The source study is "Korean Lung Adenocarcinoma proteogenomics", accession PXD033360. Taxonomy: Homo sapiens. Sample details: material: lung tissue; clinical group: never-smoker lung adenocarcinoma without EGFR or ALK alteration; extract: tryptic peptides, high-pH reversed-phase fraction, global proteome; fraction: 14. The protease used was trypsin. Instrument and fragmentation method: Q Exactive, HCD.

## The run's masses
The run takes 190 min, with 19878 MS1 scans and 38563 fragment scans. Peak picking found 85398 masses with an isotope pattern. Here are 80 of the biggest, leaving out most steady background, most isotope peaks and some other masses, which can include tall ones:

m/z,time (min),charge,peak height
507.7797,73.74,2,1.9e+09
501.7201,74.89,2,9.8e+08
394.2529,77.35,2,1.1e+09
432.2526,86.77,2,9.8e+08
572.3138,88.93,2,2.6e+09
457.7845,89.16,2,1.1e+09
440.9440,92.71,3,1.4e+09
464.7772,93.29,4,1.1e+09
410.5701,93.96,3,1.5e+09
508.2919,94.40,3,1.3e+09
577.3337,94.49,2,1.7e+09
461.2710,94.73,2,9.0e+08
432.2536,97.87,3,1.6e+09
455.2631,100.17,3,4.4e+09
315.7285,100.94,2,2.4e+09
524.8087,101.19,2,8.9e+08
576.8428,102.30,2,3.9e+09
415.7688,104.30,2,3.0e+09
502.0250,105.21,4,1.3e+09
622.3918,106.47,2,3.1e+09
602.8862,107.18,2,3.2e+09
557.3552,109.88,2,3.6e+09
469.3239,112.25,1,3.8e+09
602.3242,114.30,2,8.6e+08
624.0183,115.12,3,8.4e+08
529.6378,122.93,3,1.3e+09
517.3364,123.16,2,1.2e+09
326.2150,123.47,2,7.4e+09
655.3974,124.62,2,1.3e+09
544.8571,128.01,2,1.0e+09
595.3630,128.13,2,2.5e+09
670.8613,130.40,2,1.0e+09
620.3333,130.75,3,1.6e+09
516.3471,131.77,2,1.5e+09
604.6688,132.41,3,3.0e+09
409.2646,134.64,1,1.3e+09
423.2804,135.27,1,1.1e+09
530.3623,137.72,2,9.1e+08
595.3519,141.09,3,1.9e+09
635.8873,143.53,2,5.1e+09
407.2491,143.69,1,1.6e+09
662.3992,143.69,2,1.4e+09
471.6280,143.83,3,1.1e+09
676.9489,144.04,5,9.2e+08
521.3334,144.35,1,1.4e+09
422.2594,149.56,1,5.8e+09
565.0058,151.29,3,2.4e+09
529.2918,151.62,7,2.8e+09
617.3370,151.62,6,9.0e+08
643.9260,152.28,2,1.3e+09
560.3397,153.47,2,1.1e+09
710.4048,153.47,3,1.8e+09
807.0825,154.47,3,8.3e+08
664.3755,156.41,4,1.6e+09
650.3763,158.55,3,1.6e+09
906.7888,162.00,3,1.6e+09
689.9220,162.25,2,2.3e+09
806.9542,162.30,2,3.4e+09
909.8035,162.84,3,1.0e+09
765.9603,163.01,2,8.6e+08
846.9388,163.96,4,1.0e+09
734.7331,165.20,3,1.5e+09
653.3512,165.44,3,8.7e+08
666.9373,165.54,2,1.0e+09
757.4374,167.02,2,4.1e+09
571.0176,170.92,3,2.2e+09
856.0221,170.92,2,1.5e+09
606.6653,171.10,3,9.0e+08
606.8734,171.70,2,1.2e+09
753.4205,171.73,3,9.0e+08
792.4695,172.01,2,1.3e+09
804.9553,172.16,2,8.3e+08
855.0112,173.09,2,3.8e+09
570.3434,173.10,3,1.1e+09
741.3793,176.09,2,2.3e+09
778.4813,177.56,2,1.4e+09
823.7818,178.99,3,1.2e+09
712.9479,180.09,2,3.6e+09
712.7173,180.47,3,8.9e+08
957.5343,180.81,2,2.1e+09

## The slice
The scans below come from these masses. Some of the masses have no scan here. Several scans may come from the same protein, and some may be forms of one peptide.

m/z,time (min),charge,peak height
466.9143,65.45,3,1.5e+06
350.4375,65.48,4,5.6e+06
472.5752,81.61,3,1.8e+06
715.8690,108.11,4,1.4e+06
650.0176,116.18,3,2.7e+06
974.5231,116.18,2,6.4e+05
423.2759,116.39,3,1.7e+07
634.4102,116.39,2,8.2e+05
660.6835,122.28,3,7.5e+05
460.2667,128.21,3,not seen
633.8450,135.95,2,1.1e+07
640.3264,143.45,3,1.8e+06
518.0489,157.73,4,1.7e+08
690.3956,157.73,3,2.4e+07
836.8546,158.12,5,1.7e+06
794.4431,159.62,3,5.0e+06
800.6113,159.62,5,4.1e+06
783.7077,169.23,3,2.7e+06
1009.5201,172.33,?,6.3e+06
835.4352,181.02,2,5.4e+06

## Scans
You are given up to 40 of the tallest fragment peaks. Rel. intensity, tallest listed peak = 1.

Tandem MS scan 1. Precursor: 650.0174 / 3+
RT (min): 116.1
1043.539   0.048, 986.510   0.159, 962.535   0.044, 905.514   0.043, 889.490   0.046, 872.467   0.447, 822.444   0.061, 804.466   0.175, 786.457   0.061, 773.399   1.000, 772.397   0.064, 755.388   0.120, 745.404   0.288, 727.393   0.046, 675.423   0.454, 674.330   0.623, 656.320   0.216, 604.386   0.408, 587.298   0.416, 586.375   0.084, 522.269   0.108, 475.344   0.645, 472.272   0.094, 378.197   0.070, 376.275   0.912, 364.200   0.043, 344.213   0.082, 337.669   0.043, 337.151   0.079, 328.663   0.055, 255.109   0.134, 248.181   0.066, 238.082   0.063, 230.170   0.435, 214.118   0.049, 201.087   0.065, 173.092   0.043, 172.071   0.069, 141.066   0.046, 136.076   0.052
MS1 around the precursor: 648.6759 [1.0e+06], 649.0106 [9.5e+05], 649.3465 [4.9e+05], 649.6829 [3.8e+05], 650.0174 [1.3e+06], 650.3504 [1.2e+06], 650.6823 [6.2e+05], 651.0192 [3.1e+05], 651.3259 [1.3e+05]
Peak identities: 172.071: int NG, 173.092: int EA-CO, 201.087: int EA, 214.118: int VN, 230.170: intact tag, 344.213: b1, 376.275: y1, 472.272: b2, 475.344: y2, 586.375: y3-H2O, 587.298: b3, 604.386: y3, 656.320: b4-H2O, 674.330: b4, 675.423: y4, 745.404: a5, 755.388: b5-H2O, 773.399: b5, 786.457: y5-H2O, 804.466: y5, 872.467: b6, 905.514: y6, 962.535: y7, 986.510: b7, 1043.539: b8
Plausible peptides:
* [+229.1629]-NQDSVVNGTEAEVK[+229.1629], 99%

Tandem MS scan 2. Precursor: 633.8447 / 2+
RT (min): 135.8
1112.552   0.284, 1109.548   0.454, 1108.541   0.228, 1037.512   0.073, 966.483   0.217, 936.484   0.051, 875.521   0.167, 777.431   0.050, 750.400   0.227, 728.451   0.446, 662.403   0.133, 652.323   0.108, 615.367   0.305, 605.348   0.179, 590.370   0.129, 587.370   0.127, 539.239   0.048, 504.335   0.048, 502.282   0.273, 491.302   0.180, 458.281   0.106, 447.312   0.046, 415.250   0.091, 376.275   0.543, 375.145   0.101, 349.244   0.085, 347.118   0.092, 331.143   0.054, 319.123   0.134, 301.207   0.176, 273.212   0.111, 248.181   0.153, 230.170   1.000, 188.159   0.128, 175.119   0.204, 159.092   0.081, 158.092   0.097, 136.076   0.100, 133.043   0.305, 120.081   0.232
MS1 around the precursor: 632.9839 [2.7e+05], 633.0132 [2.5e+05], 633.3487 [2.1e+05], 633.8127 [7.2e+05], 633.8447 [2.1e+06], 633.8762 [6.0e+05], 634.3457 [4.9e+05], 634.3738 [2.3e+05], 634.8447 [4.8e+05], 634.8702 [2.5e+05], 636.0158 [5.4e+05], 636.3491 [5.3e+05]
Peak identities: 120.081: immonium F, 133.043: immonium C(cam), 158.092: y1-NH3, 175.119: y1, 230.170: intact tag, 273.212: a1, 301.207: b1, 375.145: y3-NH3, 415.250: b2, 502.282: b3, 539.239: y4, 587.370: a4, 615.367: b4, 652.323: y5, 728.451: b5, 875.521: b6, 966.483: y8
Plausible peptides:
* [+229.1629]-ANSILFC[+57.0215]GR, 99%

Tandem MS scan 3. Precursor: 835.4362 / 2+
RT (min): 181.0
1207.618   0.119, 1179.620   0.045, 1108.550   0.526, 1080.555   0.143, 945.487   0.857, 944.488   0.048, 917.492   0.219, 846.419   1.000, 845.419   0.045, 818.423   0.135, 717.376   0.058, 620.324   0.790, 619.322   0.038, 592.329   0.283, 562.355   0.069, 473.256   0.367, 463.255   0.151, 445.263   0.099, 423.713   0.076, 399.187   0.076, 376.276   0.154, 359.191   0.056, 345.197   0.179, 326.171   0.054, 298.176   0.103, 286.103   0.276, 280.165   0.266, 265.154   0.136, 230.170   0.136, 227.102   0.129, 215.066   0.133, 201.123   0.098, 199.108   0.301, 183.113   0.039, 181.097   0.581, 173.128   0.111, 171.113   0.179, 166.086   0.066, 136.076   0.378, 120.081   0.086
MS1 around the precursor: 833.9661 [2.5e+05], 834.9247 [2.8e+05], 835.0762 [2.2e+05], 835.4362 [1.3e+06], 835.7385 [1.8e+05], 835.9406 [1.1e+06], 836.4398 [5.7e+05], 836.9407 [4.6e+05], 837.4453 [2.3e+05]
Peak identities: 120.081: immonium F, 136.076: immonium Y, 166.086: y1, 171.113: int PT-CO, 173.128: int TV-CO, 181.097: int PT-H2O, 183.113: int TV-H2O, 199.108: int PT, 201.123: int TV, 227.102: int PE, 230.170: intact tag, 265.154: y2, 280.165: int VPT-H2O, 298.176: int VPT, 326.171: int PEV, 345.197: b1, 445.263: a2, 463.255: y4, 473.256: b2, 592.329: a3, 620.324: b3, 717.376: b4, 818.423: a5, 846.419: b5, 917.492: a6, 945.487: b6, 1080.555: a7, 1108.550: b7, 1179.620: a8, 1207.618: b8
Plausible peptides:
* [+229.1629]-DQFPEVYVPTVF, 99%

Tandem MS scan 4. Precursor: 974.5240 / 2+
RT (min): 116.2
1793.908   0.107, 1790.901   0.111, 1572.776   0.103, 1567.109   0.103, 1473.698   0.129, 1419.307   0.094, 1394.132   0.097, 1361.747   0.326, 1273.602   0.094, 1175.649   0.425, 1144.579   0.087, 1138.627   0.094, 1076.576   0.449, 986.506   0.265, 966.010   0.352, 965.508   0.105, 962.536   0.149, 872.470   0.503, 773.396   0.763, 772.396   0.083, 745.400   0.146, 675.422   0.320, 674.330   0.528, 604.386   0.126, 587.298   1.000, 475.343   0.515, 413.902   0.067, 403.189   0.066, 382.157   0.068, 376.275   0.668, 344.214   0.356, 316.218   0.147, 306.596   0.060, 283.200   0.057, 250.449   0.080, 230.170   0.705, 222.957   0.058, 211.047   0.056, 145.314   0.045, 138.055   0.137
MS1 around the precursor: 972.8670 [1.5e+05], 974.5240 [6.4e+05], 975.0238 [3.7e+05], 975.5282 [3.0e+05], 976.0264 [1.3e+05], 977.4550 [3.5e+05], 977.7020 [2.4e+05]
Same neutral mass as scan 1, in a different charge state and at about the same time. Recurring here: scan 1's b5, b6, b7, y1, y2, y3, y4 and y7.
Peak identities: 230.170: intact tag, 316.218: a1, 344.214: b1, 376.275: y1, 475.343: y2, 587.298: b3, 604.386: y3, 674.330: b4, 675.422: y4, 745.400: a5, 773.396: b5, 872.470: b6, 962.536: y7, 965.508: parent-H2O²⁺, 966.010: parent-NH3²⁺, 986.506: b7, 1076.576: y8, 1144.579: b9, 1175.649: y9, 1361.747: y11, 1473.698: b12, 1572.776: b13
Plausible peptides:
* [+229.1629]-NQDSVVNGTEAEVK[+229.1629], 99%

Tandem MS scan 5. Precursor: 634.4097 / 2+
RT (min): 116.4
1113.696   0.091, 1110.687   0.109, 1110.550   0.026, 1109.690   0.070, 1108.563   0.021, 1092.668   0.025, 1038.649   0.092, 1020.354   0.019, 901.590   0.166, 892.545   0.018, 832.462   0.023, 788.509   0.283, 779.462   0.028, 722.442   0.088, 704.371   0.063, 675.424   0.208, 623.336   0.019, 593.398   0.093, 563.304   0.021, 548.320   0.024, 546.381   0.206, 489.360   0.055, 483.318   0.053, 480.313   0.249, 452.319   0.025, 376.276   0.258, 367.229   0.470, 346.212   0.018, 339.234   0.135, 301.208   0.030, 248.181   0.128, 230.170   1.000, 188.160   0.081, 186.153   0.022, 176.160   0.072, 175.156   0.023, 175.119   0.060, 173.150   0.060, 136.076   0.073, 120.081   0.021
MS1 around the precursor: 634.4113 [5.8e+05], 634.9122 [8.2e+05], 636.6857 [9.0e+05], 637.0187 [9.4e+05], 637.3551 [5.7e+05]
Peak identities: 230.170: intact tag, 339.234: a1, 367.229: b1, 376.276: y1, 452.319: a2, 480.313: b2, 489.360: y2, 546.381: y3, 593.398: b3, 675.424: y4, 722.442: b4, 779.462: b5, 788.509: y5, 892.545: b6, 901.590: y6
Plausible peptides:
* [+229.1629]-HIIEGLK[+229.1629], 99%

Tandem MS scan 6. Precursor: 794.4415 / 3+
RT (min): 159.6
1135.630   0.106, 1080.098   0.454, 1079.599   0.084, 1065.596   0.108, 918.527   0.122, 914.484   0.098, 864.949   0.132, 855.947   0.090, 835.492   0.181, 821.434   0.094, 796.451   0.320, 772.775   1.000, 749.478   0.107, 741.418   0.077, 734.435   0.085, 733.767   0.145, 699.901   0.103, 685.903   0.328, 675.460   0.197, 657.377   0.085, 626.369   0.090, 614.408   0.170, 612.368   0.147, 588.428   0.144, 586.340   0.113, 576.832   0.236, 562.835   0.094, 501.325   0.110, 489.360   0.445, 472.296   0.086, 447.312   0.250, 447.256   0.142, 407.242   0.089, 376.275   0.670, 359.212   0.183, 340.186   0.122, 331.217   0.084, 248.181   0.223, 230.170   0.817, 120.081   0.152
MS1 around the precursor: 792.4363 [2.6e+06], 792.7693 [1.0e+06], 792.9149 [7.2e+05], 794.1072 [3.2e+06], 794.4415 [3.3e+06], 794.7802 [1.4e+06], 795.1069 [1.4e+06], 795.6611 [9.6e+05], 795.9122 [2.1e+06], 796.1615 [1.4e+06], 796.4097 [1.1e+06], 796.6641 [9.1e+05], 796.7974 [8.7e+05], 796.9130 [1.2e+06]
Peak identities: 120.081: immonium F, 230.170: intact tag, 331.217: a1, 340.186: int PLE, 359.212: b1, 376.275: y1, 407.242: b5²⁺, 447.256: b6-NH3²⁺, 472.296: b2, 489.360: y2, 576.832: b8²⁺, 586.340: b3, 588.428: y3, 626.369: b9²⁺, 657.377: b4, 675.460: y4, 699.901: b10²⁺, 772.775: parent-CH4SO³⁺, 796.451: b5-NH3, 835.492: y5, 918.527: y6-CH4SO, 1065.596: y7-CH4SO, 1135.630: b8-NH3
Plausible peptides:
* [+229.1629]-ELNARPLEVFM[+15.9949]C[+57.0215]SVLK[+229.1629] as its M+1 isotope, 99%

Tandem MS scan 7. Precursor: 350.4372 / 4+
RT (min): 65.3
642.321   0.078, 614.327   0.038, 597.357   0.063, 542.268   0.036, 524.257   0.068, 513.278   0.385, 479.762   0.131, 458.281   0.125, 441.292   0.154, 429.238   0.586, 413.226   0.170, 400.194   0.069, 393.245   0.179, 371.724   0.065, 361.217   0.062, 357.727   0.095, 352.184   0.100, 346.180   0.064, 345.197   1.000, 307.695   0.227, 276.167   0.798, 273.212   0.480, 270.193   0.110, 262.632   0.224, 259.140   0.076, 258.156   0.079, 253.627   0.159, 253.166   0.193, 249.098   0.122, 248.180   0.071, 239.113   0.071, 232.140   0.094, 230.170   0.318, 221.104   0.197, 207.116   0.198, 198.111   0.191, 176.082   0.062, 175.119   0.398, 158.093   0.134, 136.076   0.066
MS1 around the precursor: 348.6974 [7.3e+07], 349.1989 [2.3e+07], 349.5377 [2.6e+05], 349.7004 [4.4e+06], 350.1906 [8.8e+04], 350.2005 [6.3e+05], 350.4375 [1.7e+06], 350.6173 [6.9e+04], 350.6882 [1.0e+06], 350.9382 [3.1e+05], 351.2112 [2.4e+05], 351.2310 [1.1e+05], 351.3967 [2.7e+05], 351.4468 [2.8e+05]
Peak identities: 158.093: y1-NH3, 175.119: y1, 198.111: y3-H2O²⁺, 207.116: y3²⁺, 221.104: int HT-H2O, 230.170: intact tag, 239.113: int HT, 258.156: y2-H2O, 259.140: y2-NH3, 262.632: y4-H2O²⁺, 270.193: int LR, 276.167: y2, 307.695: b3²⁺, 345.197: b1, 346.180: parent-NH3⁴⁺, 352.184: y8³⁺, 371.724: b4²⁺, 400.194: int RQD, 413.226: y3, 429.238: b5²⁺, 458.281: b2, 513.278: int LRQD, 524.257: y4-H2O, 542.268: y4, 597.357: b3-NH3
Plausible peptides:
* [+229.1629]-DLRQDEHTR, 99%

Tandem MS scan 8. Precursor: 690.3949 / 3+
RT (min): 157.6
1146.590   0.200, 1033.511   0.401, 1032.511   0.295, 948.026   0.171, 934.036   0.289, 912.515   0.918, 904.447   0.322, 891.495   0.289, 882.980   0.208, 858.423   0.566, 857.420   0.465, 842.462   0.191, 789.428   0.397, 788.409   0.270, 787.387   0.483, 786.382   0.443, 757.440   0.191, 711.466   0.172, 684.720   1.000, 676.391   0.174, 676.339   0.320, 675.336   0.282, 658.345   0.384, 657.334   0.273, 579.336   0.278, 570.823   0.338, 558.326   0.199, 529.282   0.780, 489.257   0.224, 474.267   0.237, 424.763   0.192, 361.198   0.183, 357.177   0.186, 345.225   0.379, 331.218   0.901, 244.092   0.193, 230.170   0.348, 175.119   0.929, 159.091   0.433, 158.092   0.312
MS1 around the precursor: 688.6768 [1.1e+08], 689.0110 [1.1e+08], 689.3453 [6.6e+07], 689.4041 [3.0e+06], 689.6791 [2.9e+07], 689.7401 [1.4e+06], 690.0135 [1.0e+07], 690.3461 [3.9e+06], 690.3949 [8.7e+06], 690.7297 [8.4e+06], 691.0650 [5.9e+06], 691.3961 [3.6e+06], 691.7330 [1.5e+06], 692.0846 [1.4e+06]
Peak identities: 158.092: y1-NH3, 175.119: y1, 230.170: intact tag, 345.225: y3, 474.267: y4, 570.823: b7-NH3²⁺, 579.336: b7²⁺, 684.720: parent-NH3³⁺, 757.440: b4, 842.462: y14²⁺, 882.980: b13-NH3²⁺, 891.495: b13²⁺, 912.515: y8, 948.026: b14²⁺
Plausible peptides:
* [+229.1629]-RLEEMLRPLVEEGLR, 99%

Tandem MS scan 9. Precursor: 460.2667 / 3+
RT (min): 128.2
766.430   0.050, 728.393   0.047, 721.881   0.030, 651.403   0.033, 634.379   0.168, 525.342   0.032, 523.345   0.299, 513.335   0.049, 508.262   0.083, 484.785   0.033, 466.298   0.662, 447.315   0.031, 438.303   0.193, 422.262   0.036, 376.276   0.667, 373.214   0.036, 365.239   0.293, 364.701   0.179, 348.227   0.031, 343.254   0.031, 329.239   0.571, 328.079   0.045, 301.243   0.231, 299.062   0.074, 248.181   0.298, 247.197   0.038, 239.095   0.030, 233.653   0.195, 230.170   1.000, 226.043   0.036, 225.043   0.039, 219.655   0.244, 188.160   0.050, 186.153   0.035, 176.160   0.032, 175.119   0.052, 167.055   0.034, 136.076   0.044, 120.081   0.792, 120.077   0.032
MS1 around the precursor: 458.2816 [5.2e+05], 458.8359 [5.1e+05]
Peak identities: 120.081: immonium F, 230.170: intact tag, 233.653: b2²⁺, 301.243: a1, 329.239: b1, 364.701: b4²⁺, 376.276: y1, 438.303: a2, 466.298: b2, 523.345: y2, 634.379: y3-NH3, 651.403: y3, 728.393: b4, 766.430: y4
Plausible peptides:
* [+229.1629]-VHFDQFK[+229.1629], 99%

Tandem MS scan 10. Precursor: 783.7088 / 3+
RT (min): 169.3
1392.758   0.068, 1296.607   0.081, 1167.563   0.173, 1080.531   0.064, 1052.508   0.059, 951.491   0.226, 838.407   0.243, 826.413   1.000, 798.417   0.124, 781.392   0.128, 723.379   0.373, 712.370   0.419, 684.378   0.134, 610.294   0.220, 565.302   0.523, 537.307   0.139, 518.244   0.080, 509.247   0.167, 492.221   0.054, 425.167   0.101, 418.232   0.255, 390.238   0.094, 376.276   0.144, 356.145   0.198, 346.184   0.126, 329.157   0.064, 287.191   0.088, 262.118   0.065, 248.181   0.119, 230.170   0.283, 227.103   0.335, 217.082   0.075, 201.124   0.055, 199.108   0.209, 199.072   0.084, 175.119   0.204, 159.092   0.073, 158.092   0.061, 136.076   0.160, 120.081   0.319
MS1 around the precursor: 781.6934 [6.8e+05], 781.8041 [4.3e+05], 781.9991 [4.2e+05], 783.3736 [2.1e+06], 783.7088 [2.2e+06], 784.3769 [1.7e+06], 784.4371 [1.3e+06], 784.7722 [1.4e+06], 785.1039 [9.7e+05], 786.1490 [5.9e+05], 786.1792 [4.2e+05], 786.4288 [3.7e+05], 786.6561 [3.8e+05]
Peak identities: -
Plausible peptides: none found

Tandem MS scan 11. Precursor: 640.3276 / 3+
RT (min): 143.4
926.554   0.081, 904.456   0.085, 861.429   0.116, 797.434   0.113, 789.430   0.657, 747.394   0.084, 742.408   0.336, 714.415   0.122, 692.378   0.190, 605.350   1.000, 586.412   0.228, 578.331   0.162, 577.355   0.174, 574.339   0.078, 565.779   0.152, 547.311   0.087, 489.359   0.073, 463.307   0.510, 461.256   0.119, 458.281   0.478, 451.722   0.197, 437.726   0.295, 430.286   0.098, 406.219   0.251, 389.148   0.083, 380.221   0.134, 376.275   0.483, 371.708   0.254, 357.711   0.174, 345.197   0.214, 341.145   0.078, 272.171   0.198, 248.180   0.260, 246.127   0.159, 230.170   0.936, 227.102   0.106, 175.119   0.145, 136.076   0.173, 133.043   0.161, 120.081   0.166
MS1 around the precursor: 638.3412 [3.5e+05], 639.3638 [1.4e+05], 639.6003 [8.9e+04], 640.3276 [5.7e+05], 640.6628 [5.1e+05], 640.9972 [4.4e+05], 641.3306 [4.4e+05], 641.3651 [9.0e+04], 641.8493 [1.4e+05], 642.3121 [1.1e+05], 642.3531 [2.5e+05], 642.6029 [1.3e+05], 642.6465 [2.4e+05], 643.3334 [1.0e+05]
Peak identities: 120.081: immonium F, 133.043: immonium C(cam), 230.170: intact tag, 345.197: b1, 371.708: b4²⁺, 376.275: y1, 389.148: int C[+57.0215]ID, 430.286: a2, 451.722: b5²⁺, 458.281: b2, 463.307: y2, 565.779: b7²⁺, 577.355: a3, 578.331: y3, 605.350: b3, 692.378: y4, 714.415: a4, 742.408: b4, 789.430: y5, 904.456: y6
Plausible peptides:
* [+229.1629]-DLFHC[+57.0215]IDPNDSK[+229.1629], 99%

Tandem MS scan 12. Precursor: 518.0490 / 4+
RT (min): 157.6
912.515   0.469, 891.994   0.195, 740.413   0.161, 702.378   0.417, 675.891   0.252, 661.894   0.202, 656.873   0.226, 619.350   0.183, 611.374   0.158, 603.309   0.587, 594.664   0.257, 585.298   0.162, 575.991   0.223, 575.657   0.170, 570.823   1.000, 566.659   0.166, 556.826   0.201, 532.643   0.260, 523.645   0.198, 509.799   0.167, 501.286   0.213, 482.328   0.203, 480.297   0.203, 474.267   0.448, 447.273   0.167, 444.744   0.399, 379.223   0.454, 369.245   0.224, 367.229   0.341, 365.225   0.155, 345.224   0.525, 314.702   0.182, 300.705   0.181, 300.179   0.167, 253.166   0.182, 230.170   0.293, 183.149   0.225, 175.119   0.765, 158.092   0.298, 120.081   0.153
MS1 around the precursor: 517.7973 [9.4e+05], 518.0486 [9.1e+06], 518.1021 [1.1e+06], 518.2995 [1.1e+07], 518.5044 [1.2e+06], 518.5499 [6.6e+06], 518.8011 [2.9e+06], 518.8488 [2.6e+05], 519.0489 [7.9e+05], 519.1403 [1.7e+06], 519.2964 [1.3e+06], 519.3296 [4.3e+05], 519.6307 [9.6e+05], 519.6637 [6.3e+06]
Same neutral mass as scan 8, at another charge and at about the same time. The peaks in common include that scan's y1, y3, y4 and y8.
Peak identities: 158.092: y1-NH3, 175.119: y1, 230.170: intact tag, 314.702: b3²⁺, 345.224: y3, 379.223: b4²⁺, 444.744: b5²⁺, 474.267: y4, 482.328: b2-NH3, 501.286: b6²⁺, 532.643: b11³⁺, 570.823: b7-NH3²⁺, 575.657: b12³⁺, 575.991: b12³⁺ iso1, 585.298: y5-H2O, 594.664: b13³⁺, 603.309: y5, 611.374: b3-NH3, 619.350: b8-NH3²⁺, 656.873: y11²⁺, 675.891: b9-NH3²⁺, 702.378: y6, 740.413: b4-NH3, 912.515: y8
Plausible peptides:
* [+229.1629]-RLEEMLRPLVEEGLR, 99%

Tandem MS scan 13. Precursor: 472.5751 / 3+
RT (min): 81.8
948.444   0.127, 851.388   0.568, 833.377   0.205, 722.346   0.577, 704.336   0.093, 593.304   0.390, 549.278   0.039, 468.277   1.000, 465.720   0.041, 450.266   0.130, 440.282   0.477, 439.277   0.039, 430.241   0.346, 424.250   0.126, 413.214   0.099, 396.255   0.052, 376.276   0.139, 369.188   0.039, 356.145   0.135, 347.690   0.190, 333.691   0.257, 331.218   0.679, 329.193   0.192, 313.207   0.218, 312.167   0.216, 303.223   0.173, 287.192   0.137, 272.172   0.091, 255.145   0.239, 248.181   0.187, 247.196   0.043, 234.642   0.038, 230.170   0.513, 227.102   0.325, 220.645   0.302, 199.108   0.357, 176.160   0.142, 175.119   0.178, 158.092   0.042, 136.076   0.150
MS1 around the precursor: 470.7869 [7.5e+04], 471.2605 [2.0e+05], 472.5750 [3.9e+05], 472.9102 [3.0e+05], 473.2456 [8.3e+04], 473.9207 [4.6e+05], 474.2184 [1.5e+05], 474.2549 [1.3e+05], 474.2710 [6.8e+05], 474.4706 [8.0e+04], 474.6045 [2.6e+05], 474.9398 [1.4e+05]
Peak identities: 136.076: immonium Y, 158.092: y1-NH3, 175.119: y1, 199.108: int PE-CO, 227.102: int PE, 230.170: intact tag, 234.642: b2²⁺, 255.145: y2-NH3, 272.172: y2, 303.223: a1, 312.167: y3-NH3, 329.193: y3, 331.218: b1, 347.690: b4²⁺, 356.145: int PEE, 413.214: y4-NH3, 430.241: y4, 440.282: a2, 450.266: b2-H2O, 465.720: y8-H2O²⁺, 468.277: b2, 593.304: y5, 704.336: y6-H2O, 722.346: y6, 833.377: y7-H2O, 851.388: y7, 948.444: y8
Plausible peptides:
* [+229.1629]-THPEEYTGPR, 99%

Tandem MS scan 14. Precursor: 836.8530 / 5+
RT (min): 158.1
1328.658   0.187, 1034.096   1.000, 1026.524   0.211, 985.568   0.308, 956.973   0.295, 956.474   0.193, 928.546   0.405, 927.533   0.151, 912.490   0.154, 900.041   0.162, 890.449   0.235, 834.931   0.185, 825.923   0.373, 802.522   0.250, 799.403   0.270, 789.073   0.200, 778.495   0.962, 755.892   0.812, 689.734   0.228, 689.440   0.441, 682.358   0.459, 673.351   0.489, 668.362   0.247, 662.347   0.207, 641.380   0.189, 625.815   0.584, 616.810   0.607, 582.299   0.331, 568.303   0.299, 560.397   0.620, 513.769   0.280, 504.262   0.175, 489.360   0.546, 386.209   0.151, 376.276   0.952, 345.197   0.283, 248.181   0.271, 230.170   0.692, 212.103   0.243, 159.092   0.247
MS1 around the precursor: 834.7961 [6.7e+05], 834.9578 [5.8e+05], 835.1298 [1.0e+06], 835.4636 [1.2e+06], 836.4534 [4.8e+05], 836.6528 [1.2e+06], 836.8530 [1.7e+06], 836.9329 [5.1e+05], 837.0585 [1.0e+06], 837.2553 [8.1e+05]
Peak identities: 159.092: immonium W, 212.103: int PN, 230.170: intact tag, 376.276: y1, 489.360: y2, 504.262: b12³⁺, 513.769: b8²⁺, 560.397: y3, 582.299: b9²⁺, 616.810: b10-H2O²⁺, 625.815: b10²⁺, 641.380: int GEPK[+229.1629], 662.347: b5, 673.351: b11-H2O²⁺, 682.358: b11²⁺, 689.440: y4, 689.734: y16³⁺, 755.892: b12²⁺, 778.495: y10²⁺, 799.403: b6, 802.522: y5, 890.449: b14-H2O²⁺, 900.041: y13²⁺, 912.490: b7, 928.546: y14²⁺, 956.474: b15²⁺, 956.973: b15²⁺ iso1, 985.568: y15²⁺, 1026.524: b8, 1034.096: y16²⁺
Plausible peptides:
* [+229.1629]-FNGGGHINHSIFWTNLSPNGGGEPK[+229.1629]GELLEAIK[+229.1629] as its M+2 isotope, 70%
* [+229.1629]-FNGGGHINHSIFWTNLSPN[+0.9840]GGGEPK[+229.1629]GELLEAIK[+229.1629] as its M+1 isotope, 15%
* [+229.1629]-FNGGGHINHSIFWTN[+0.9840]LSPNGGGEPK[+229.1629]GELLEAIK[+229.1629] as its M+1 isotope, 15%
A deamidated peptide is hard to tell from a heavier isotope of the unmodified one.

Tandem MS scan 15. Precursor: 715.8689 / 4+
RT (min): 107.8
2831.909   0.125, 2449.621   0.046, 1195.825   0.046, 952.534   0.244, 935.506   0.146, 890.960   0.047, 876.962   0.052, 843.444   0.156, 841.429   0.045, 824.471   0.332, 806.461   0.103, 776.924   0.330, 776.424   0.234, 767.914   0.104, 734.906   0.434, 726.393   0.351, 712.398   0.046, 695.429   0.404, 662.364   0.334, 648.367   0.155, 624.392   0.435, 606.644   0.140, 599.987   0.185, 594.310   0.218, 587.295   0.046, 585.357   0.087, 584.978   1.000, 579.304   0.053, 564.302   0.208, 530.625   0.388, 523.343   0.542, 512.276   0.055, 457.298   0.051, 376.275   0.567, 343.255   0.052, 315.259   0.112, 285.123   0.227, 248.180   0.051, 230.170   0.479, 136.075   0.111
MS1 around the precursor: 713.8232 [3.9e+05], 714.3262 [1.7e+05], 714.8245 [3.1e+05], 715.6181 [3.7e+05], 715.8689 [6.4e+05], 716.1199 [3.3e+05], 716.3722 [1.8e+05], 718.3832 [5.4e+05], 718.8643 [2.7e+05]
Peak identities: 136.075: immonium Y, 230.170: intact tag, 315.259: a1, 343.255: b1, 376.275: y1, 457.298: b2, 523.343: y2, 564.302: b7²⁺, 585.357: b3, 624.392: y3, 662.364: b9²⁺, 695.429: y4, 726.393: b10²⁺, 806.461: y5-H2O, 824.471: y5, 843.444: b5, 935.506: y6-NH3, 952.534: y6
Plausible peptides:
* [+229.1629]-INQEEQRPVQM[+15.9949]M[+15.9949]YQEATFK[+229.1629], 90%

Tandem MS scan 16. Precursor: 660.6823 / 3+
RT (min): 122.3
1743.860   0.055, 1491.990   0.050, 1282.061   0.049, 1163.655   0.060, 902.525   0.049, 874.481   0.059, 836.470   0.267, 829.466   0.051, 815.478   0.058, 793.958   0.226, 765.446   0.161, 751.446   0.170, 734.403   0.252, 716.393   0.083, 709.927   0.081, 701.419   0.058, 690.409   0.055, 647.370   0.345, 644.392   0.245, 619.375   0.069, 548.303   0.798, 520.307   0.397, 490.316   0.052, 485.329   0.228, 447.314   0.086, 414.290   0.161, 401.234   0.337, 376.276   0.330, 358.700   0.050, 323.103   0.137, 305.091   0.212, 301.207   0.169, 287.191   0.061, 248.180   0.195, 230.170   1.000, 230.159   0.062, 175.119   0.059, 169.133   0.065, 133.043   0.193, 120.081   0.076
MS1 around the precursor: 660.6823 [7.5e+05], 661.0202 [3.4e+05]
Peak identities: 120.081: immonium F, 133.043: immonium C(cam), 230.170: intact tag, 287.191: b1, 305.091: y3-H2O, 323.103: y3, 401.234: b2, 520.307: a3, 548.303: b3, 619.375: a4, 644.392: b8²⁺, 647.370: b4, 701.419: b9²⁺, 716.393: b5-H2O, 734.403: b5, 765.446: b10²⁺, 793.958: b11²⁺, 829.466: b12²⁺
Plausible peptides:
* [+229.1629]-GNFVSPVK[+229.1629]NQGAC[+57.0215]GS, 99%

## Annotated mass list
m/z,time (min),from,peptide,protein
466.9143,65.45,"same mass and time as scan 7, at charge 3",[+229.1629]-DLRQDEHTR,RHOC
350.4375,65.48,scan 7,[+229.1629]-DLRQDEHTR,RHOC
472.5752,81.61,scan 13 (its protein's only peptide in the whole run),[+229.1629]-THPEEYTGPR,PDIA2 (rests on one peptide)
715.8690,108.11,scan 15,[+229.1629]-INQEEQRPVQM[+15.9949]M[+15.9949]YQEATFK[+229.1629],SERPINB9
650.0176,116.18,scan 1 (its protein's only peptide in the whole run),[+229.1629]-NQDSVVNGTEAEVK[+229.1629],STRN (rests on one peptide)
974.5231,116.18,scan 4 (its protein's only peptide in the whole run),[+229.1629]-NQDSVVNGTEAEVK[+229.1629],STRN (rests on one peptide)
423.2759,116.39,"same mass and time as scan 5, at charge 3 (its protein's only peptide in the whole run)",[+229.1629]-HIIEGLK[+229.1629],KCNAB2 (or a close relative) (rests on one peptide)
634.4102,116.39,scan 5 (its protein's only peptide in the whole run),[+229.1629]-HIIEGLK[+229.1629],KCNAB2 (or a close relative) (rests on one peptide)
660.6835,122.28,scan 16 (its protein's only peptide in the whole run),[+229.1629]-GNFVSPVK[+229.1629]NQGAC[+57.0215]GS,CTSH (rests on one peptide)
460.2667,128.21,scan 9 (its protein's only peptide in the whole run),[+229.1629]-VHFDQFK[+229.1629],NIN (rests on one peptide)
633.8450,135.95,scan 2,[+229.1629]-ANSILFC[+57.0215]GR,SERPINB9
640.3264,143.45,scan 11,[+229.1629]-DLFHC[+57.0215]IDPNDSK[+229.1629],PTGES3
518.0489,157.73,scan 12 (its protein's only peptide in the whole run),[+229.1629]-RLEEMLRPLVEEGLR,ALAD (rests on one peptide)
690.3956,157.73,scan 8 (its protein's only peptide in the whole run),[+229.1629]-RLEEMLRPLVEEGLR,ALAD (rests on one peptide)
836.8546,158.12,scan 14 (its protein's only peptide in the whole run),[+229.1629]-FNGGGHINHSIFWTNLSPNGGGEPK[+229.1629]GELLEAIK[+229.1629] as its M+2 isotope (uncertain),SOD2 (rests on one peptide)
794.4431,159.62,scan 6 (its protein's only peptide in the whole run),[+229.1629]-ELNARPLEVFM[+15.9949]C[+57.0215]SVLK[+229.1629] as its M+1 isotope,SAR1B (rests on one peptide)
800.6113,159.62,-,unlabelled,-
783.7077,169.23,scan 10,unlabelled,-
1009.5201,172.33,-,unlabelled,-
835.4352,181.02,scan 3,[+229.1629]-DQFPEVYVPTVF,RHOC (or a close relative)

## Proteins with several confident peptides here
- Scans 2 and 15: 2 peptides of Serpin B9 (SERPINB9, P50453). These scans cover residues 187-205 and 364-372 of its 376 residues.
- Scans 3 and 7: 2 peptides of Rho-related GTP-binding protein RhoC (RHOC, P08134). These scans cover residues 28-39 and 120-128 of its 193 residues. 1 of the peptides could also come from a close relative.